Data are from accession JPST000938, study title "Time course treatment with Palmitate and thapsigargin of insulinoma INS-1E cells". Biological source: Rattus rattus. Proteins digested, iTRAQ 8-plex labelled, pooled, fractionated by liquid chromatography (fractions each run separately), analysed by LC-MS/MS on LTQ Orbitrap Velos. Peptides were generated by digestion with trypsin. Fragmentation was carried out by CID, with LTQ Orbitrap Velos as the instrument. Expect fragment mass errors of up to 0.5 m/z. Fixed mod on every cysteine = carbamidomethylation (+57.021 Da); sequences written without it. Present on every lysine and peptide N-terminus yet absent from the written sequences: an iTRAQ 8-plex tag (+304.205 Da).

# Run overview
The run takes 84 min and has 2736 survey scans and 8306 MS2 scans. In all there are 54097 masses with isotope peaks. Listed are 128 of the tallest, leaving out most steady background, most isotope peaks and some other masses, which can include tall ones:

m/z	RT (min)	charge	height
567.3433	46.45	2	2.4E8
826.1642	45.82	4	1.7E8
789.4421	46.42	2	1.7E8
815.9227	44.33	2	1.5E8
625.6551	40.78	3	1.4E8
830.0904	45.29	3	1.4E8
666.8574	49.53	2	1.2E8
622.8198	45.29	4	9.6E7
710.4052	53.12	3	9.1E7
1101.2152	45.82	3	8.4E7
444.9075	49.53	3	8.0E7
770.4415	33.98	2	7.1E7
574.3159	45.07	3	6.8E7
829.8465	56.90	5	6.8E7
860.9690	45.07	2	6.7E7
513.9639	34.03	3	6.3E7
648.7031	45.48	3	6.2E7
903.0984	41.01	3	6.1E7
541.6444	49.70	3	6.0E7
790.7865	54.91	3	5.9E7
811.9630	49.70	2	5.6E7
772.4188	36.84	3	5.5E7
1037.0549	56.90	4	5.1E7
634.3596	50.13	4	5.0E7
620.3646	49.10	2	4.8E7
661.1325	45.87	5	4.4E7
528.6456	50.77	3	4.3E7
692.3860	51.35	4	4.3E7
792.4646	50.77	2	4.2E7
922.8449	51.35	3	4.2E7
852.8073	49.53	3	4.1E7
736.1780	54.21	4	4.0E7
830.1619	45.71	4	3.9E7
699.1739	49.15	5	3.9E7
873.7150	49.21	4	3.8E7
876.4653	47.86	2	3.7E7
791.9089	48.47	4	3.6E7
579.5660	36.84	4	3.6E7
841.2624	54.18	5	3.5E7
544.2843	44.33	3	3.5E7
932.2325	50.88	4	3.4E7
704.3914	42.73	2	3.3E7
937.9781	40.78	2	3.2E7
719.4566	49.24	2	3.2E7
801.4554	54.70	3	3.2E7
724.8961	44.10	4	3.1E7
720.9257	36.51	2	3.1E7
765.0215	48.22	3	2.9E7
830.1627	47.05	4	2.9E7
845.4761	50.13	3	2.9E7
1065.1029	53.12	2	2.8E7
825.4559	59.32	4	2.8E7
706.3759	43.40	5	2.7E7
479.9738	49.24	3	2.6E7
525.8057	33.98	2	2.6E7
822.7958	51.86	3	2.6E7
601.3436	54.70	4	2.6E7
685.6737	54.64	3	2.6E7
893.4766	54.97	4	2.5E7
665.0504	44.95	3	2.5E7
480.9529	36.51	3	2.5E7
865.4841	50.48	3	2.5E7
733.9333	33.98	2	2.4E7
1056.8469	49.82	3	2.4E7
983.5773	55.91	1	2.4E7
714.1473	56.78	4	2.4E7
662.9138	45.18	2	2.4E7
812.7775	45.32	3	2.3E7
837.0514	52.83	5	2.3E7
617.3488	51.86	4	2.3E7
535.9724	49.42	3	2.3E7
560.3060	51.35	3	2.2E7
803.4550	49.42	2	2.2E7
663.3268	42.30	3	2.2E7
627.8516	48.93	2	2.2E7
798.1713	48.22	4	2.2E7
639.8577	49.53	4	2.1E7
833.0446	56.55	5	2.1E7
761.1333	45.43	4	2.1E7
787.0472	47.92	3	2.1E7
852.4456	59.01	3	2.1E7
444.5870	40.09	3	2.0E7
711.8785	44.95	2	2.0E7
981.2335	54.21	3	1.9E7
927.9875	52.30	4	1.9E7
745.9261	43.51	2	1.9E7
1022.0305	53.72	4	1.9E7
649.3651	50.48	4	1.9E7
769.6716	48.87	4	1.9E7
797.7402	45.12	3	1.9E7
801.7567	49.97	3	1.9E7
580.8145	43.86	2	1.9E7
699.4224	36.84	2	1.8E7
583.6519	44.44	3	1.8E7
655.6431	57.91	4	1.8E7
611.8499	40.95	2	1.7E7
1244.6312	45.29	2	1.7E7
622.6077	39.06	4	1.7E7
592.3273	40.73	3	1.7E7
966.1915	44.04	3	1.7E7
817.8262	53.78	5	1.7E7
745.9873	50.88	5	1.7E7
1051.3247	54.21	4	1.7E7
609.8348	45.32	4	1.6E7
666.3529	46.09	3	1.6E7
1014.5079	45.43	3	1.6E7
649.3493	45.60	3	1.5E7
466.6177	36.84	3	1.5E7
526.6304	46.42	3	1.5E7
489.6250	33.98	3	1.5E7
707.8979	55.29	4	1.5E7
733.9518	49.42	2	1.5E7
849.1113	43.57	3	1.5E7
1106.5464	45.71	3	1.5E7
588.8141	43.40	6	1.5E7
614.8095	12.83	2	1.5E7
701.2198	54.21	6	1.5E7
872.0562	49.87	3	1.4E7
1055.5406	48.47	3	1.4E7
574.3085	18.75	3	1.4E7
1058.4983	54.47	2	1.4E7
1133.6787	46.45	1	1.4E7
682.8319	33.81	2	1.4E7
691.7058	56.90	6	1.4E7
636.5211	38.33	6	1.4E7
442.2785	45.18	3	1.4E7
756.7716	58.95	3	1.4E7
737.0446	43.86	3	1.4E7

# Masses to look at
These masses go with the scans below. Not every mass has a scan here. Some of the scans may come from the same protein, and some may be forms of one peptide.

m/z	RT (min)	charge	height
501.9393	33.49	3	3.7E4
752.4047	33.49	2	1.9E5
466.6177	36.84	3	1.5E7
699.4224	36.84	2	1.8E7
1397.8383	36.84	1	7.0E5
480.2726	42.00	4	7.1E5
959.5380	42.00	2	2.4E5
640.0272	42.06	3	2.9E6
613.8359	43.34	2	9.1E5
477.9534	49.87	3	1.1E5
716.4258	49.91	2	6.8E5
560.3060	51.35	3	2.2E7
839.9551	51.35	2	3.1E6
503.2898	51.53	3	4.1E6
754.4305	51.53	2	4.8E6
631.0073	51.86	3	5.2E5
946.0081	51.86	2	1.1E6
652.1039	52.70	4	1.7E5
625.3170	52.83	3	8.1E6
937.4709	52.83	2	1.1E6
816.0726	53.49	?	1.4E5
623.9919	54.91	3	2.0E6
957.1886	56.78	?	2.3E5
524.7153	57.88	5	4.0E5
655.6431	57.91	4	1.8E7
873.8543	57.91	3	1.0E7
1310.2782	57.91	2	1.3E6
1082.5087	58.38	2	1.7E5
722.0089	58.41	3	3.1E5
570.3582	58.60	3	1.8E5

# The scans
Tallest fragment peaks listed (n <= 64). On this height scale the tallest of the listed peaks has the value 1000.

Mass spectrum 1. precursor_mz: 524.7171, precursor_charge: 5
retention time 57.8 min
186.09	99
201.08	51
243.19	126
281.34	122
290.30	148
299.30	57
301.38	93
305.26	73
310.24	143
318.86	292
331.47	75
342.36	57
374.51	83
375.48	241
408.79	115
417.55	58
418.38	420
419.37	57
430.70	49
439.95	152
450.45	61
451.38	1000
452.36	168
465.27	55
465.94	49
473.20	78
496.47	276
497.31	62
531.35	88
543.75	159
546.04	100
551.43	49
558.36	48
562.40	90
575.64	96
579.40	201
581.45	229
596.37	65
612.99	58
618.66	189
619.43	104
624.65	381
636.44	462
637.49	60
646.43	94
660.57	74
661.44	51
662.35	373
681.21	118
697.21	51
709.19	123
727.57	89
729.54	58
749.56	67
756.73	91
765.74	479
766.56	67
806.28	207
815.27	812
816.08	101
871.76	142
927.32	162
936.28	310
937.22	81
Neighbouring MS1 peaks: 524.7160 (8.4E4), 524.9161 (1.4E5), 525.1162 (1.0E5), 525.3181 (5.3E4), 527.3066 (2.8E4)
Assignments: 290.30: y2++, 318.86: y3++, 375.48: y4++, 418.38: b1, 419.37: b1 13C, 439.95: y5++, 451.38: y1, 452.36: y1 13C, 496.47: y6++, 531.35: b2, 546.04: y7++, 562.40: y2-NH3, 579.40: y2, 636.44: y3, 637.49: y3 13C, 646.43: b3, 660.57: b9++, 709.19: b10++, 729.54: b4-H2O, 749.56: y4, 765.74: b11++, 815.27: b12++, 871.76: b13++, 927.32: b14-H2O++, 936.28: b14++
Likeliest peptide: IIDTSLTRDPLVIELGQK [0.99]

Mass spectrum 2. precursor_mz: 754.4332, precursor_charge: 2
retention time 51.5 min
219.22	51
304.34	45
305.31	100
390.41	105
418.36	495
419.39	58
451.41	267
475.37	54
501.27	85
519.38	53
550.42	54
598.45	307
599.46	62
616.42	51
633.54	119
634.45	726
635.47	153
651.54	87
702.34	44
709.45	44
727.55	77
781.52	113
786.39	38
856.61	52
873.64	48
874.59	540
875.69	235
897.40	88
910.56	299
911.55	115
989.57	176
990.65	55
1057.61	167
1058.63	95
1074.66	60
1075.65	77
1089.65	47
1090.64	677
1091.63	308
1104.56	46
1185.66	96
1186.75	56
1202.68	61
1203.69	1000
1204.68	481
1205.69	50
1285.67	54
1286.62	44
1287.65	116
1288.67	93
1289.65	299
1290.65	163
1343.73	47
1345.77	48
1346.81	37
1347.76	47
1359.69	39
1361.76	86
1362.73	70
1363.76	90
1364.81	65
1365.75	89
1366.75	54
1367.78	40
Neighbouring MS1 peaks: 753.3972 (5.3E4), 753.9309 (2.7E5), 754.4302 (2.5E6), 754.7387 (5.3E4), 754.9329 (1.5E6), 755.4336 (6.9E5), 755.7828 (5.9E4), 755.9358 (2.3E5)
Assignments: 390.41: a1, 418.36: b1, 419.39: b1 13C, 451.41: y1, 501.27: b2-H2O, 519.38: b2, 598.45: y2, 599.46: y2 13C, 616.42: b3-H2O, 634.45: b3, 635.47: b3 13C, 709.45: y3-H2O, 727.55: y3, 781.52: b4, 856.61: y4-H2O, 874.59: y4, 875.69: y4 13C, 910.56: b5, 911.55: b5 13C, 989.57: y5, 990.65: y5 13C, 1057.61: b6, 1058.63: b6 13C, 1090.64: y6, 1091.63: y6 13C
Likeliest peptide: ITDFEFK [0.99]

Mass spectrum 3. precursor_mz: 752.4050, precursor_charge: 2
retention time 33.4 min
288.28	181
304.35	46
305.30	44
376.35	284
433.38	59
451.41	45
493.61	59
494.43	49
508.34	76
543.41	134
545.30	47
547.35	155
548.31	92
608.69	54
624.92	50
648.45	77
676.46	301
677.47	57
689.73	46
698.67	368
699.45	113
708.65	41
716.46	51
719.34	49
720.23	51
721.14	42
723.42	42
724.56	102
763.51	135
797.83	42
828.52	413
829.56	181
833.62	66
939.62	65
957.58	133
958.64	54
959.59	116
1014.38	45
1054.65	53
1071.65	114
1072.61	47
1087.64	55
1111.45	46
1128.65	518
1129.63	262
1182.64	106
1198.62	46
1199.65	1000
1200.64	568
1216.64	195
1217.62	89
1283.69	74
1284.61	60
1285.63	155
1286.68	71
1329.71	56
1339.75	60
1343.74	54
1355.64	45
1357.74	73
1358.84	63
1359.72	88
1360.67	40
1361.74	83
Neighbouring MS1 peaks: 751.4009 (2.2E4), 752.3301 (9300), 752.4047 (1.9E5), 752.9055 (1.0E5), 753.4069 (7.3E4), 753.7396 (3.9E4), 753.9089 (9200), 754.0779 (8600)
Assignments: 288.28: y2, 376.35: b1, 433.38: b2, 545.30: y4, 547.35: b3, 648.45: a4, 676.46: b4, 677.47: b4 13C, 723.42: y6-H2O, 724.56: y6-NH3, 763.51: b5, 828.52: y7, 829.56: y7 13C, 939.62: y8-H2O, 957.58: y8, 958.64: y8 13C, 959.59: b7, 1054.65: y9-NH3, 1071.65: y9, 1072.61: y9 13C, 1087.64: b8, 1128.65: y10, 1129.63: y10 13C, 1198.62: b9-H2O, 1199.65: b9-NH3, 1200.64: b9-NH3 13C, 1216.64: b9, 1217.62: b9 13C, 1329.71: b10
Likeliest peptide: AGNESPVQELR [0.99]

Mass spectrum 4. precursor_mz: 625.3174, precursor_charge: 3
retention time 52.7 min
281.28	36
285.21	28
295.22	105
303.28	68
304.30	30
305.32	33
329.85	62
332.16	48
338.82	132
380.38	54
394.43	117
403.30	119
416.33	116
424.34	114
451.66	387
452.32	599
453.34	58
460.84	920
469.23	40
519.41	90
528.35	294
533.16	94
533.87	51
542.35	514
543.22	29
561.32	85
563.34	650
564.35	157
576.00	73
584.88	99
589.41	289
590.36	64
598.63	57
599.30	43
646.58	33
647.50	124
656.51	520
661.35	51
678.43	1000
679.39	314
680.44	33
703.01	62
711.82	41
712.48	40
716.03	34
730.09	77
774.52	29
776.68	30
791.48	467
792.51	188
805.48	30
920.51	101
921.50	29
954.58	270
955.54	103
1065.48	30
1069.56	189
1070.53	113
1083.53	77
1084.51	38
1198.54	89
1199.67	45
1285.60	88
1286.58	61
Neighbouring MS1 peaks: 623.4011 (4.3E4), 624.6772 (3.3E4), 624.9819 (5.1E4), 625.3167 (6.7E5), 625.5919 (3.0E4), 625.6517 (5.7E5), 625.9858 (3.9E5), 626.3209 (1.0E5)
Assignments: 285.21: y2-H2O, 295.22: b2++, 303.28: y2, 338.82: b3++, 403.30: b4++, 416.33: y3, 424.34: a1, 452.32: b1, 453.34: b1 13C, 460.84: b5++, 542.35: b6++, 561.32: a2, 563.34: y4, 564.35: y4 13C, 589.41: b2, 590.36: b2 13C, 647.50: b8-H2O++, 656.51: b8++, 661.35: y5-NH3, 678.43: y5, 679.39: y5 13C, 703.01: y11-H2O++, 711.82: y11++, 730.09: b9++, 774.52: y6-NH3, 791.48: y6, 792.51: y6 13C, 805.48: b4, 920.51: b5, 921.50: b5 13C, 954.58: y7, 955.54: y7 13C, 1069.56: y8, 1070.53: y8 13C, 1083.53: b6, 1084.51: b6 13C, 1198.54: y9, 1199.67: y9 13C, 1285.60: y10, 1286.58: y10 13C
Likeliest peptide: FHSEDYIDFLQR [0.99]

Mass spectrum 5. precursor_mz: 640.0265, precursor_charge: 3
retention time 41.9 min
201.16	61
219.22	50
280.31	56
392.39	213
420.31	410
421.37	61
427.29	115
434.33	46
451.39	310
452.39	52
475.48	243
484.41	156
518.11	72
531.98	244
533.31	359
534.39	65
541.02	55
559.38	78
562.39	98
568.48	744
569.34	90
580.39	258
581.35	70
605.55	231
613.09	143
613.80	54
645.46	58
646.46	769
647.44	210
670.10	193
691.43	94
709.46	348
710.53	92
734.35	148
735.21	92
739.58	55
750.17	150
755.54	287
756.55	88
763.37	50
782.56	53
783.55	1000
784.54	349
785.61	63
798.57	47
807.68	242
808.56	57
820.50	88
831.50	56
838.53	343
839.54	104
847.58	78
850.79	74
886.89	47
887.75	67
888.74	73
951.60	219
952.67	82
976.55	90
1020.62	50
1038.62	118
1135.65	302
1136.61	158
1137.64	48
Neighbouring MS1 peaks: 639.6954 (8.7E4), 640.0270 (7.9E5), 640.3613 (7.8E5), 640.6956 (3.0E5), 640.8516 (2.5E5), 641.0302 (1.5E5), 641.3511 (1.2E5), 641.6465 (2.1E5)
Assignments: 392.39: b4++ or a1, 420.31: b1, 421.37: b1 13C, 434.33: y1-NH3, 451.39: y1, 452.39: y1 13C, 475.48: b6-H2O++, 484.41: b6++, 531.98: b7-H2O++, 533.31: b2, 534.39: b2 13C, 541.02: b7++, 559.38: y7-H2O++, 562.39: y2-H2O, 568.48: y7++, 580.39: y2, 581.35: y2 13C, 605.55: b8++, 646.46: b3, 647.44: b3 13C, 670.10: b9++, 691.43: y3-H2O, 709.46: y3, 710.53: y3 13C, 734.35: b10++, 750.17: y10++, 755.54: a4, 783.55: b4, 784.54: b4 13C, 820.50: y4-H2O, 838.53: y4, 839.54: y4 13C, 951.60: y5, 952.67: y5 13C, 1020.62: y6-H2O, 1038.62: y6, 1135.65: y7, 1136.61: y7 13C
Likeliest peptide: DLLHPSLEEEK [0.99]

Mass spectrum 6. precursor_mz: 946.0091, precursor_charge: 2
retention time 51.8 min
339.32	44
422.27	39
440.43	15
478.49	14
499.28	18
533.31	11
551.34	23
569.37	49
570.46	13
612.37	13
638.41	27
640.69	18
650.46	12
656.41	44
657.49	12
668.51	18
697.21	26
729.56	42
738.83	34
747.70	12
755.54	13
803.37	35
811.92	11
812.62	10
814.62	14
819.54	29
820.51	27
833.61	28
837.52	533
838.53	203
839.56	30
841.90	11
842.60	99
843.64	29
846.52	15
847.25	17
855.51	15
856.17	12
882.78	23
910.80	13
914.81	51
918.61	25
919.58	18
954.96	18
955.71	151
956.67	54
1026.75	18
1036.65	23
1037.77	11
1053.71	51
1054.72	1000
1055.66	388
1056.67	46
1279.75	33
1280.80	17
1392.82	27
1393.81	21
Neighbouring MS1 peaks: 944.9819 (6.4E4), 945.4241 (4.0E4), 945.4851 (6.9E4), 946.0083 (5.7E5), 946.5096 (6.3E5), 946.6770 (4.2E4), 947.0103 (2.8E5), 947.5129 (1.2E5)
Assignments: 612.37: y5, 729.56: b4, 819.54: y7-H2O, 837.52: y7, 838.53: y7 13C, 842.60: b5, 843.64: b5 13C, 918.61: y8-H2O, 955.71: b6, 956.67: b6 13C, 1036.65: b7-H2O, 1037.77: b7-H2O 13C, 1054.72: b7, 1055.66: b7 13C, 1279.75: b9, 1280.80: b9 13C
Likeliest peptide: GHTEIIVPQLTESY [0.99]

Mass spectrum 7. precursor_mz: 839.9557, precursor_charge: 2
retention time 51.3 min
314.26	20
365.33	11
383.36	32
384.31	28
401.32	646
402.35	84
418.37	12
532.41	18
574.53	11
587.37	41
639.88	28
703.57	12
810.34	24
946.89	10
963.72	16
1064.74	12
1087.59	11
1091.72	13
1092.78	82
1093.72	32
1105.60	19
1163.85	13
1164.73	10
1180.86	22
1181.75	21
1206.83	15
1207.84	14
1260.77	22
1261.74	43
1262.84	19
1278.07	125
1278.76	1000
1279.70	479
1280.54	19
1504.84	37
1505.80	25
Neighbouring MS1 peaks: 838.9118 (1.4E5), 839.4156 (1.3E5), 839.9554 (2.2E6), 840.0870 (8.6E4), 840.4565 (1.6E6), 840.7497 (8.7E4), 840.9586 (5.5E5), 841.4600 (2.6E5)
Assignments: 383.36: y3-H2O, 401.32: y3, 402.35: y3 13C, 418.37: b1, 574.53: b2, 587.37: y5, 639.88: b8++, 703.57: b3, 963.72: b5, 1087.59: y9-H2O, 1092.78: b6, 1093.72: b6 13C, 1163.85: b7, 1164.73: b7 13C, 1260.77: b8-H2O, 1278.76: b8, 1279.70: b8 13C, 1504.84: b10, 1505.80: b10 13C
Likeliest peptide: LRELFEADPER [0.99]

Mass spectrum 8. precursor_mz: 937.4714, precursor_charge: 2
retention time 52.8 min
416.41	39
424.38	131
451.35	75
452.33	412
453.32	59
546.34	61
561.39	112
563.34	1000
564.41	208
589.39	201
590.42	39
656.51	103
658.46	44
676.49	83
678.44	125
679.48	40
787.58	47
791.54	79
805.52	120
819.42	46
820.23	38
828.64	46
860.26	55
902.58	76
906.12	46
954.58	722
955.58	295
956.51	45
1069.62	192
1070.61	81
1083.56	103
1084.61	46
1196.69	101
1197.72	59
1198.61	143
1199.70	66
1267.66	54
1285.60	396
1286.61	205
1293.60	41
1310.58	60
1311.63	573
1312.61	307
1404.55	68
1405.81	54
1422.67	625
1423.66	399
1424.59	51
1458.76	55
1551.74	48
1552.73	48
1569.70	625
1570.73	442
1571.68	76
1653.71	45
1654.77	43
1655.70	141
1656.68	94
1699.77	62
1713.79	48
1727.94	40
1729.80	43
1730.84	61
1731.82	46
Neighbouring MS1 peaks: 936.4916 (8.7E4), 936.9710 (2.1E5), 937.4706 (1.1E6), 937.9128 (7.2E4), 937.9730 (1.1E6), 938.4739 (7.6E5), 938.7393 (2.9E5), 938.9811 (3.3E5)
Same neutral mass as scan 4, in a different charge state and at about the same time. Shared peaks include that scan's y3, y4, y5, y6, y7, y8, y9 and y10.
Assignments: 416.41: y3, 424.38: a1, 452.33: b1, 453.32: b1 13C, 546.34: y4-NH3, 561.39: a2, 563.34: y4, 564.41: y4 13C, 589.39: b2, 590.42: b2 13C, 656.51: b8++, 658.46: b3-H2O, 676.49: b3, 678.44: y5, 679.48: y5 13C, 787.58: b4-H2O, 791.54: y6, 805.52: b4, 902.58: b5-H2O, 954.58: y7, 955.58: y7 13C, 1069.62: y8, 1070.61: y8 13C, 1083.56: b6, 1084.61: b6 13C, 1196.69: b7, 1197.72: b7 13C, 1198.61: y9, 1199.70: y9 13C, 1267.66: y10-H2O, 1285.60: y10, 1286.61: y10 13C, 1293.60: b8-H2O, 1311.63: b8, 1312.61: b8 13C, 1405.81: y11-NH3, 1422.67: y11, 1423.66: y11 13C, 1458.76: b9, 1699.77: b11
Likeliest peptide: FHSEDYIDFLQR [0.99]

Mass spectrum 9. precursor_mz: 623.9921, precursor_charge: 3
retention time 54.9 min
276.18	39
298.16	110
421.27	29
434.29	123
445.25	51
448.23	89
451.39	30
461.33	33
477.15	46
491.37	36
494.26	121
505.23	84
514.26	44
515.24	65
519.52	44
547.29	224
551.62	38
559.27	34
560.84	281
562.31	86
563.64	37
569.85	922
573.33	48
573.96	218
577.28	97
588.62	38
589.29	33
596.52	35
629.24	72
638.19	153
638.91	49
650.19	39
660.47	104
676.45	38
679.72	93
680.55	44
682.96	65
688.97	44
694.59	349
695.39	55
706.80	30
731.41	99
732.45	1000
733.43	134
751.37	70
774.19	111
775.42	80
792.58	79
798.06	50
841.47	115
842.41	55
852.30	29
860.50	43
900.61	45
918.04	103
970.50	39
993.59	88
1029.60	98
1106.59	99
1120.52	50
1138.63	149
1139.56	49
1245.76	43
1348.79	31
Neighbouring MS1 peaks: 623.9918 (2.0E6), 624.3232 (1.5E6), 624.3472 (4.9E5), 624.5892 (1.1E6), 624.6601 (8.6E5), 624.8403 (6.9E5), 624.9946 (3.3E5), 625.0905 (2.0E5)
Assignments: none
Likeliest peptide: unassigned

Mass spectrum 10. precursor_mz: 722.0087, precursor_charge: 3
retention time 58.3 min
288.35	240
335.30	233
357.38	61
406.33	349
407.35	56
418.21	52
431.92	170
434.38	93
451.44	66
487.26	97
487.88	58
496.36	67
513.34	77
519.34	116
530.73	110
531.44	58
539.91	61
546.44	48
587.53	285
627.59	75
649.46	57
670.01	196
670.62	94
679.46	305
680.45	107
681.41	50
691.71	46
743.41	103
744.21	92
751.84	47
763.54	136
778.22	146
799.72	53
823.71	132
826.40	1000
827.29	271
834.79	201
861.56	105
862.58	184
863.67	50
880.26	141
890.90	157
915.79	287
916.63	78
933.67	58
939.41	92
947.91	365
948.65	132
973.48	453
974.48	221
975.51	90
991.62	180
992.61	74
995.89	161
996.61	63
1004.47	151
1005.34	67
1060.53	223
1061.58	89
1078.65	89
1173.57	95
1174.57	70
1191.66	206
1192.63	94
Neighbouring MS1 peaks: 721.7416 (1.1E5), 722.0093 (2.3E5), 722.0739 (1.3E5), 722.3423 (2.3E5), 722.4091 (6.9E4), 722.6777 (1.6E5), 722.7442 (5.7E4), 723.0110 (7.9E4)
Assignments: 335.30: y2, 406.33: y3, 407.35: y3 13C, 434.38: b1, 487.26: y7++, 519.34: y4, 539.91: b7++, 587.53: y9++ or b8-H2O++, 649.46: b3, 670.01: b9++, 679.46: y5, 680.45: y5 13C, 743.41: b10++, 763.54: b4, 823.71: b11++, 826.40: y6, 827.29: y6 13C, 862.58: b5, 863.67: b5 13C, 880.26: b12++, 915.79: b13++, 973.48: y7, 974.48: y7 13C, 991.62: b6, 992.61: b6 13C, 995.89: b14++, 1078.65: b7, 1173.57: y9, 1174.57: y9 13C, 1191.66: b8, 1192.63: b8 13C
Likeliest peptide: ESQNVESIFM[Oxidation]CLACR [0.99]

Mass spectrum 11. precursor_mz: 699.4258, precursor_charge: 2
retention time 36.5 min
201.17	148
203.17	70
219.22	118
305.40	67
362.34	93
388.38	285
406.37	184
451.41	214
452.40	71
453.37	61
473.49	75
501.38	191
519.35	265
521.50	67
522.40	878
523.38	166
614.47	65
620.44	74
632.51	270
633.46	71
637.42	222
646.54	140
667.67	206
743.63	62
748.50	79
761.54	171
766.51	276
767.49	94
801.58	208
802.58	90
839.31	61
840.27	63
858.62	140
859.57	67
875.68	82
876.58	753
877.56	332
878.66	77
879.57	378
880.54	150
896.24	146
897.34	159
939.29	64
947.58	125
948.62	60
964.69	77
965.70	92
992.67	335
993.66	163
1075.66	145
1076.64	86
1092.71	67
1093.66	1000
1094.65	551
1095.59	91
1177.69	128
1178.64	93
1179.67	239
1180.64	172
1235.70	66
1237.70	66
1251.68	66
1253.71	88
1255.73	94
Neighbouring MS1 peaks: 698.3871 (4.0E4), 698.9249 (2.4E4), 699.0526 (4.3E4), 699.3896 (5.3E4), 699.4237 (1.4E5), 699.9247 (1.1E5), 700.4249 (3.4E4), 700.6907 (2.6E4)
Assignments: 406.37: b1, 451.41: y1, 452.40: y1 13C, 501.38: b2-H2O, 519.35: b2, 522.40: y2, 523.38: y2 13C, 614.47: b3-H2O, 620.44: y3-NH3, 632.51: b3, 633.46: b3 13C, 637.42: y3, 743.63: b4-H2O, 748.50: y4-H2O, 761.54: b4, 766.51: y4, 767.49: y4 13C, 858.62: b5-H2O, 876.58: b5, 877.56: b5 13C, 879.57: y5, 880.54: y5 13C, 947.58: b6, 948.62: b6 13C, 992.67: y6, 993.66: y6 13C
Likeliest peptide: TIIEDAK [0.99]

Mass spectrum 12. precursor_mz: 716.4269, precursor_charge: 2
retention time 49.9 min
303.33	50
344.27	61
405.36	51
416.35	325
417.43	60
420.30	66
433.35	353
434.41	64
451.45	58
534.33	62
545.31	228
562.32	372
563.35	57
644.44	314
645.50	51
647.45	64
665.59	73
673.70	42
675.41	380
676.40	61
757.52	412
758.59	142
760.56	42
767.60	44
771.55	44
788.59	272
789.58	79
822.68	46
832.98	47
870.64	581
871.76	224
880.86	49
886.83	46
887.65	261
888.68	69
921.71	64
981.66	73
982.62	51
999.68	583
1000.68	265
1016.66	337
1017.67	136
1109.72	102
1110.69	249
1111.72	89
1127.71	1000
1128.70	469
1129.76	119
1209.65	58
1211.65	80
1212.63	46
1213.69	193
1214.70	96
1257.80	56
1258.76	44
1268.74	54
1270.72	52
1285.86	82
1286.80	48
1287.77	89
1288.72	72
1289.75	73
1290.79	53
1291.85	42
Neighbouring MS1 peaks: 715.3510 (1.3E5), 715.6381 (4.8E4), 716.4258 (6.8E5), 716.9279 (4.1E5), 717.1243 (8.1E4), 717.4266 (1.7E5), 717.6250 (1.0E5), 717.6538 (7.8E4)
Assignments: 303.33: y2, 405.36: a1, 416.35: y3, 417.43: y3 13C, 433.35: b1, 434.41: b1 13C, 534.33: a2, 545.31: y4 or b2-NH3, 562.32: b2, 563.35: b2 13C, 644.44: y5, 645.50: y5 13C, 647.45: a3, 675.41: b3, 676.40: b3 13C, 757.52: y6, 758.59: y6 13C, 760.56: a4, 771.55: b4-NH3, 788.59: b4, 789.58: b4 13C, 870.64: y7, 871.76: y7 13C, 887.65: b5, 888.68: b5 13C, 981.66: y8-H2O, 999.68: y8, 1000.68: y8 13C, 1016.66: b6, 1017.67: b6 13C, 1129.76: b7, 1257.80: b8, 1258.76: b8 13C
Likeliest peptide: QELLVEIQR [0.99]

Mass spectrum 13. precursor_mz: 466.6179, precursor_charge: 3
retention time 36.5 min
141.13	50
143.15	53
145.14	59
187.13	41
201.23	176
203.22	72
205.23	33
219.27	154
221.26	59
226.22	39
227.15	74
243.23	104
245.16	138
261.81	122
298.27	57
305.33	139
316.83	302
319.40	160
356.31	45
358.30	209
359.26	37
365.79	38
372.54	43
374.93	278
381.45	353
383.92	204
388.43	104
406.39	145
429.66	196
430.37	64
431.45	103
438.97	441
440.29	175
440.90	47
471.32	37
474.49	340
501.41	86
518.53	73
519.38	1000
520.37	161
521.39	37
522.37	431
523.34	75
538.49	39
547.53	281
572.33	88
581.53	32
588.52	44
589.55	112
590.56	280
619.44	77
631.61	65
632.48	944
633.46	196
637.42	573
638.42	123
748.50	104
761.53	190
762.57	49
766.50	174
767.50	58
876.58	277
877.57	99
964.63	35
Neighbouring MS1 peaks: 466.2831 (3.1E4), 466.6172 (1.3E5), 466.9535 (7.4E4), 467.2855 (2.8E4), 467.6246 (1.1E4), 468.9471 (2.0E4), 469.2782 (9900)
Same neutral mass as scan 11, at another charge and at about the same time. Shared peaks include that scan's b1, b2, b3, b4, b5, y2, y3 and y4.
Assignments: 226.22: y1++, 261.81: y2++, 319.40: y3++, 374.93: y4-H2O++, 381.45: b4++, 383.92: y4++, 406.39: b1, 431.45: y5-H2O++, 438.97: b5++, 440.29: y5++, 474.49: b6++, 501.41: b2-H2O, 519.38: b2, 520.37: b2 13C, 522.37: y2, 523.34: y2 13C, 619.44: y3-H2O, 632.48: b3, 633.46: b3 13C, 637.42: y3, 638.42: y3 13C, 748.50: y4-H2O, 761.53: b4, 762.57: b4 13C, 766.50: y4, 767.50: y4 13C, 876.58: b5, 877.57: b5 13C
Likeliest peptide: TIIEDAK [0.99]

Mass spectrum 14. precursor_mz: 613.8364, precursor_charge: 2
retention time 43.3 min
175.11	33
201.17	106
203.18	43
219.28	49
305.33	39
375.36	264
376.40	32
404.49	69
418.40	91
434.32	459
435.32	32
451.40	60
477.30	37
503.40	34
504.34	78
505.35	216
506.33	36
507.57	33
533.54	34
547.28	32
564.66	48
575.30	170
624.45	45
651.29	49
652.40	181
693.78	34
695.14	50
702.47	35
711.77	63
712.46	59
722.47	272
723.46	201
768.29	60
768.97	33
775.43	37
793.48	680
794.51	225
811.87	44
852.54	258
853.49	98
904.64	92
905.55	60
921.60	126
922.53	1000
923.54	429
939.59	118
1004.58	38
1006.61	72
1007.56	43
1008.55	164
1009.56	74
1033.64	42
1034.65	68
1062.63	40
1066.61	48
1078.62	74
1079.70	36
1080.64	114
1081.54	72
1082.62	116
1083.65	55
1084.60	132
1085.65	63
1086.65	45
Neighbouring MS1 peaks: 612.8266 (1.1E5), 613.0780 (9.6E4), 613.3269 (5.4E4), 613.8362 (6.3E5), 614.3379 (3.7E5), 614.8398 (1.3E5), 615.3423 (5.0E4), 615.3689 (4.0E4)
Assignments: 175.11: y1, 375.36: y3, 376.40: y3 13C, 434.32: b1, 435.32: b1 13C, 477.30: a2, 504.34: y4, 505.35: b2, 506.33: b2 13C, 575.30: y5, 624.45: a3, 652.40: b3, 722.47: y6, 723.46: b4, 775.43: y7-H2O, 793.48: y7, 794.51: y7 13C, 852.54: b5, 853.49: b5 13C, 921.60: b6-H2O, 939.59: b6, 1034.65: b7-H2O
Likeliest peptide: EAFAESLR [0.99]

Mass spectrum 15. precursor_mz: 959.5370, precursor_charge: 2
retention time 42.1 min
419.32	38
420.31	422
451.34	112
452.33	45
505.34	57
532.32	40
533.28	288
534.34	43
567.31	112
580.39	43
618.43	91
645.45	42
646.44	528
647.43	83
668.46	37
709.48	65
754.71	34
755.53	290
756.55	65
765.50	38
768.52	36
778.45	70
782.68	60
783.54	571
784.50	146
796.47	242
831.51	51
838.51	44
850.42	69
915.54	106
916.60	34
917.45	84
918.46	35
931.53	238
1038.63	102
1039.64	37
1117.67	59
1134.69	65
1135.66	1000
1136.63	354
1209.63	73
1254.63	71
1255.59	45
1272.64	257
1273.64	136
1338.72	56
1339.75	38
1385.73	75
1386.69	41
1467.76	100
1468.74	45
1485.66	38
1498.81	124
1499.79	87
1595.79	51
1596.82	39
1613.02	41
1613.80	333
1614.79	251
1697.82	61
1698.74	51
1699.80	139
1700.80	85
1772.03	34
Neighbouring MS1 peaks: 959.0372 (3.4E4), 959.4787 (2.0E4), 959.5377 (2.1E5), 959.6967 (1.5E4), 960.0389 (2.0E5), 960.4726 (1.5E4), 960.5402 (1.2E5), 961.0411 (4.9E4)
The same neutral mass as scan 5, at another charge and at about the same time. The peaks in common include scan 5's b3, b4, y1, y2, y3, y4, y6 and y7.
Assignments: 420.31: b1, 451.34: y1, 452.33: y1 13C, 505.34: a2, 533.28: b2, 534.34: b2 13C, 580.39: y2, 618.43: a3, 646.44: b3, 647.43: b3 13C, 709.48: y3, 755.53: a4, 765.50: b4-H2O, 783.54: b4, 784.50: b4 13C, 838.51: y4, 1038.63: y6, 1039.64: y6 13C, 1117.67: y7-H2O, 1135.66: y7, 1136.63: y7 13C, 1209.63: b8, 1254.63: y8-H2O, 1272.64: y8, 1273.64: y8 13C, 1338.72: b9, 1339.75: b9 13C, 1385.73: y9, 1386.69: y9 13C, 1467.76: b10, 1468.74: b10 13C, 1498.81: y10, 1499.79: y10 13C
Likeliest peptide: DLLHPSLEEEK [0.99]

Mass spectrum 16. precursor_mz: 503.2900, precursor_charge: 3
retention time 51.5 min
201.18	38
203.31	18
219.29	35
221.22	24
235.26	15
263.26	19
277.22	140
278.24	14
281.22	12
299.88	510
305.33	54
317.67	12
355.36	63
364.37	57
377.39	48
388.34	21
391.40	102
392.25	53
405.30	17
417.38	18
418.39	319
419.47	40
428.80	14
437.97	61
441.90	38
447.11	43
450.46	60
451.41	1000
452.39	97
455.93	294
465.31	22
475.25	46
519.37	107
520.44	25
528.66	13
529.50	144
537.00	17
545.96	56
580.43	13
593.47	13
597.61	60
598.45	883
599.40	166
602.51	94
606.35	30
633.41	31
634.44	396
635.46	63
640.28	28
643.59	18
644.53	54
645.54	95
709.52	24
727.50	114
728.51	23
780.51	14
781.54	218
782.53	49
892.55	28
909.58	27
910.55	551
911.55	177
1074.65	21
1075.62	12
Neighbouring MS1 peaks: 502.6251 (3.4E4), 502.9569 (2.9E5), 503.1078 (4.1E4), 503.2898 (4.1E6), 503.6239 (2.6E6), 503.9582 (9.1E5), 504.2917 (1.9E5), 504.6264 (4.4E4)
Same neutral mass as scan 2, in a different charge state and at about the same time. The peaks in common include scan 2's b1, b2, b3, b4, b5, y1, y2 and y3.
Assignments: 299.88: y2++, 364.37: y3++, 391.40: b4++, 418.39: b1, 419.47: b1 13C, 437.97: y4++, 451.41: y1, 452.39: y1 13C, 455.93: b5++, 519.37: b2, 529.50: b6++, 545.96: y6++, 598.45: y2, 599.40: y2 13C, 606.35: a3, 634.44: b3, 635.46: b3 13C, 709.52: y3-H2O, 727.50: y3, 728.51: y3 13C, 781.54: b4, 782.53: b4 13C, 892.55: b5-H2O, 910.55: b5, 911.55: b5 13C
Likeliest peptide: ITDFEFK [0.99]

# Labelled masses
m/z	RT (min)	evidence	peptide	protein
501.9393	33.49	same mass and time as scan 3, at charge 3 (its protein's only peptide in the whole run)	AGNESPVQELR	Wdr44 (rests on one peptide)
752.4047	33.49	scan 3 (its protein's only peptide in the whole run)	AGNESPVQELR	Wdr44 (rests on one peptide)
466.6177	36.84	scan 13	TIIEDAK	Immt
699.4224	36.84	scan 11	TIIEDAK	Immt
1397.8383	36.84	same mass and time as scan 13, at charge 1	TIIEDAK	Immt
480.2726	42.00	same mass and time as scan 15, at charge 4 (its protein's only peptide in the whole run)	DLLHPSLEEEK	Rps27l (rests on one peptide)
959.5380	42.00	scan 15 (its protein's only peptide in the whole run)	DLLHPSLEEEK	Rps27l (rests on one peptide)
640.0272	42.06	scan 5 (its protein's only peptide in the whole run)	DLLHPSLEEEK	Rps27l (rests on one peptide)
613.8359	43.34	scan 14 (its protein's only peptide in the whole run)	EAFAESLR	Kbtbd4 (rests on one peptide)
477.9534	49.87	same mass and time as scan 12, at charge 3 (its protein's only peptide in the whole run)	QELLVEIQR	Cyth2 (rests on one peptide)
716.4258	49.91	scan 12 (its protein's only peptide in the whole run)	QELLVEIQR	Cyth2 (rests on one peptide)
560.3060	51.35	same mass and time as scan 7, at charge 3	LRELFEADPER	Gpi
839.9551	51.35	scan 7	LRELFEADPER	Gpi
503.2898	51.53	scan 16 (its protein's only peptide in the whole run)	ITDFEFK	Mob2 (rests on one peptide)
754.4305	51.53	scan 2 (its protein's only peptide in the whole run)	ITDFEFK	Mob2 (rests on one peptide)
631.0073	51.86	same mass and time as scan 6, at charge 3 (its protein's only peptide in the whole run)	GHTEIIVPQLTESY	Uba6 (rests on one peptide)
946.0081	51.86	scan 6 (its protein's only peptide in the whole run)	GHTEIIVPQLTESY	Uba6 (rests on one peptide)
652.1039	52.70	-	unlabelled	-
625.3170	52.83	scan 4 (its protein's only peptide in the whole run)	FHSEDYIDFLQR	Hdac3 (rests on one peptide)
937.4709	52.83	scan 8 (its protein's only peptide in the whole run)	FHSEDYIDFLQR	Hdac3 (rests on one peptide)
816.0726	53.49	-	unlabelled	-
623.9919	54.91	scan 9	unlabelled	-
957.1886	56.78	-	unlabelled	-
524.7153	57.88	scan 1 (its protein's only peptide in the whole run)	IIDTSLTRDPLVIELGQK	Fkbp11 (rests on one peptide)
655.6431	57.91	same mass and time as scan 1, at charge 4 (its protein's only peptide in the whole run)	IIDTSLTRDPLVIELGQK	Fkbp11 (rests on one peptide)
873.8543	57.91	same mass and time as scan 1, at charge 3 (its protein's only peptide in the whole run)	IIDTSLTRDPLVIELGQK	Fkbp11 (rests on one peptide)
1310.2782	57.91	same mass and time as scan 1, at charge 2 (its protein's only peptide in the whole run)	IIDTSLTRDPLVIELGQK	Fkbp11 (rests on one peptide)
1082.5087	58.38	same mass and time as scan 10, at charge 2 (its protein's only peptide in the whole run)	ESQNVESIFM[Oxidation]CLACR	Rab33a (rests on one peptide)
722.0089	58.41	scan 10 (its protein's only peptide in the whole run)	ESQNVESIFM[Oxidation]CLACR	Rab33a (rests on one peptide)
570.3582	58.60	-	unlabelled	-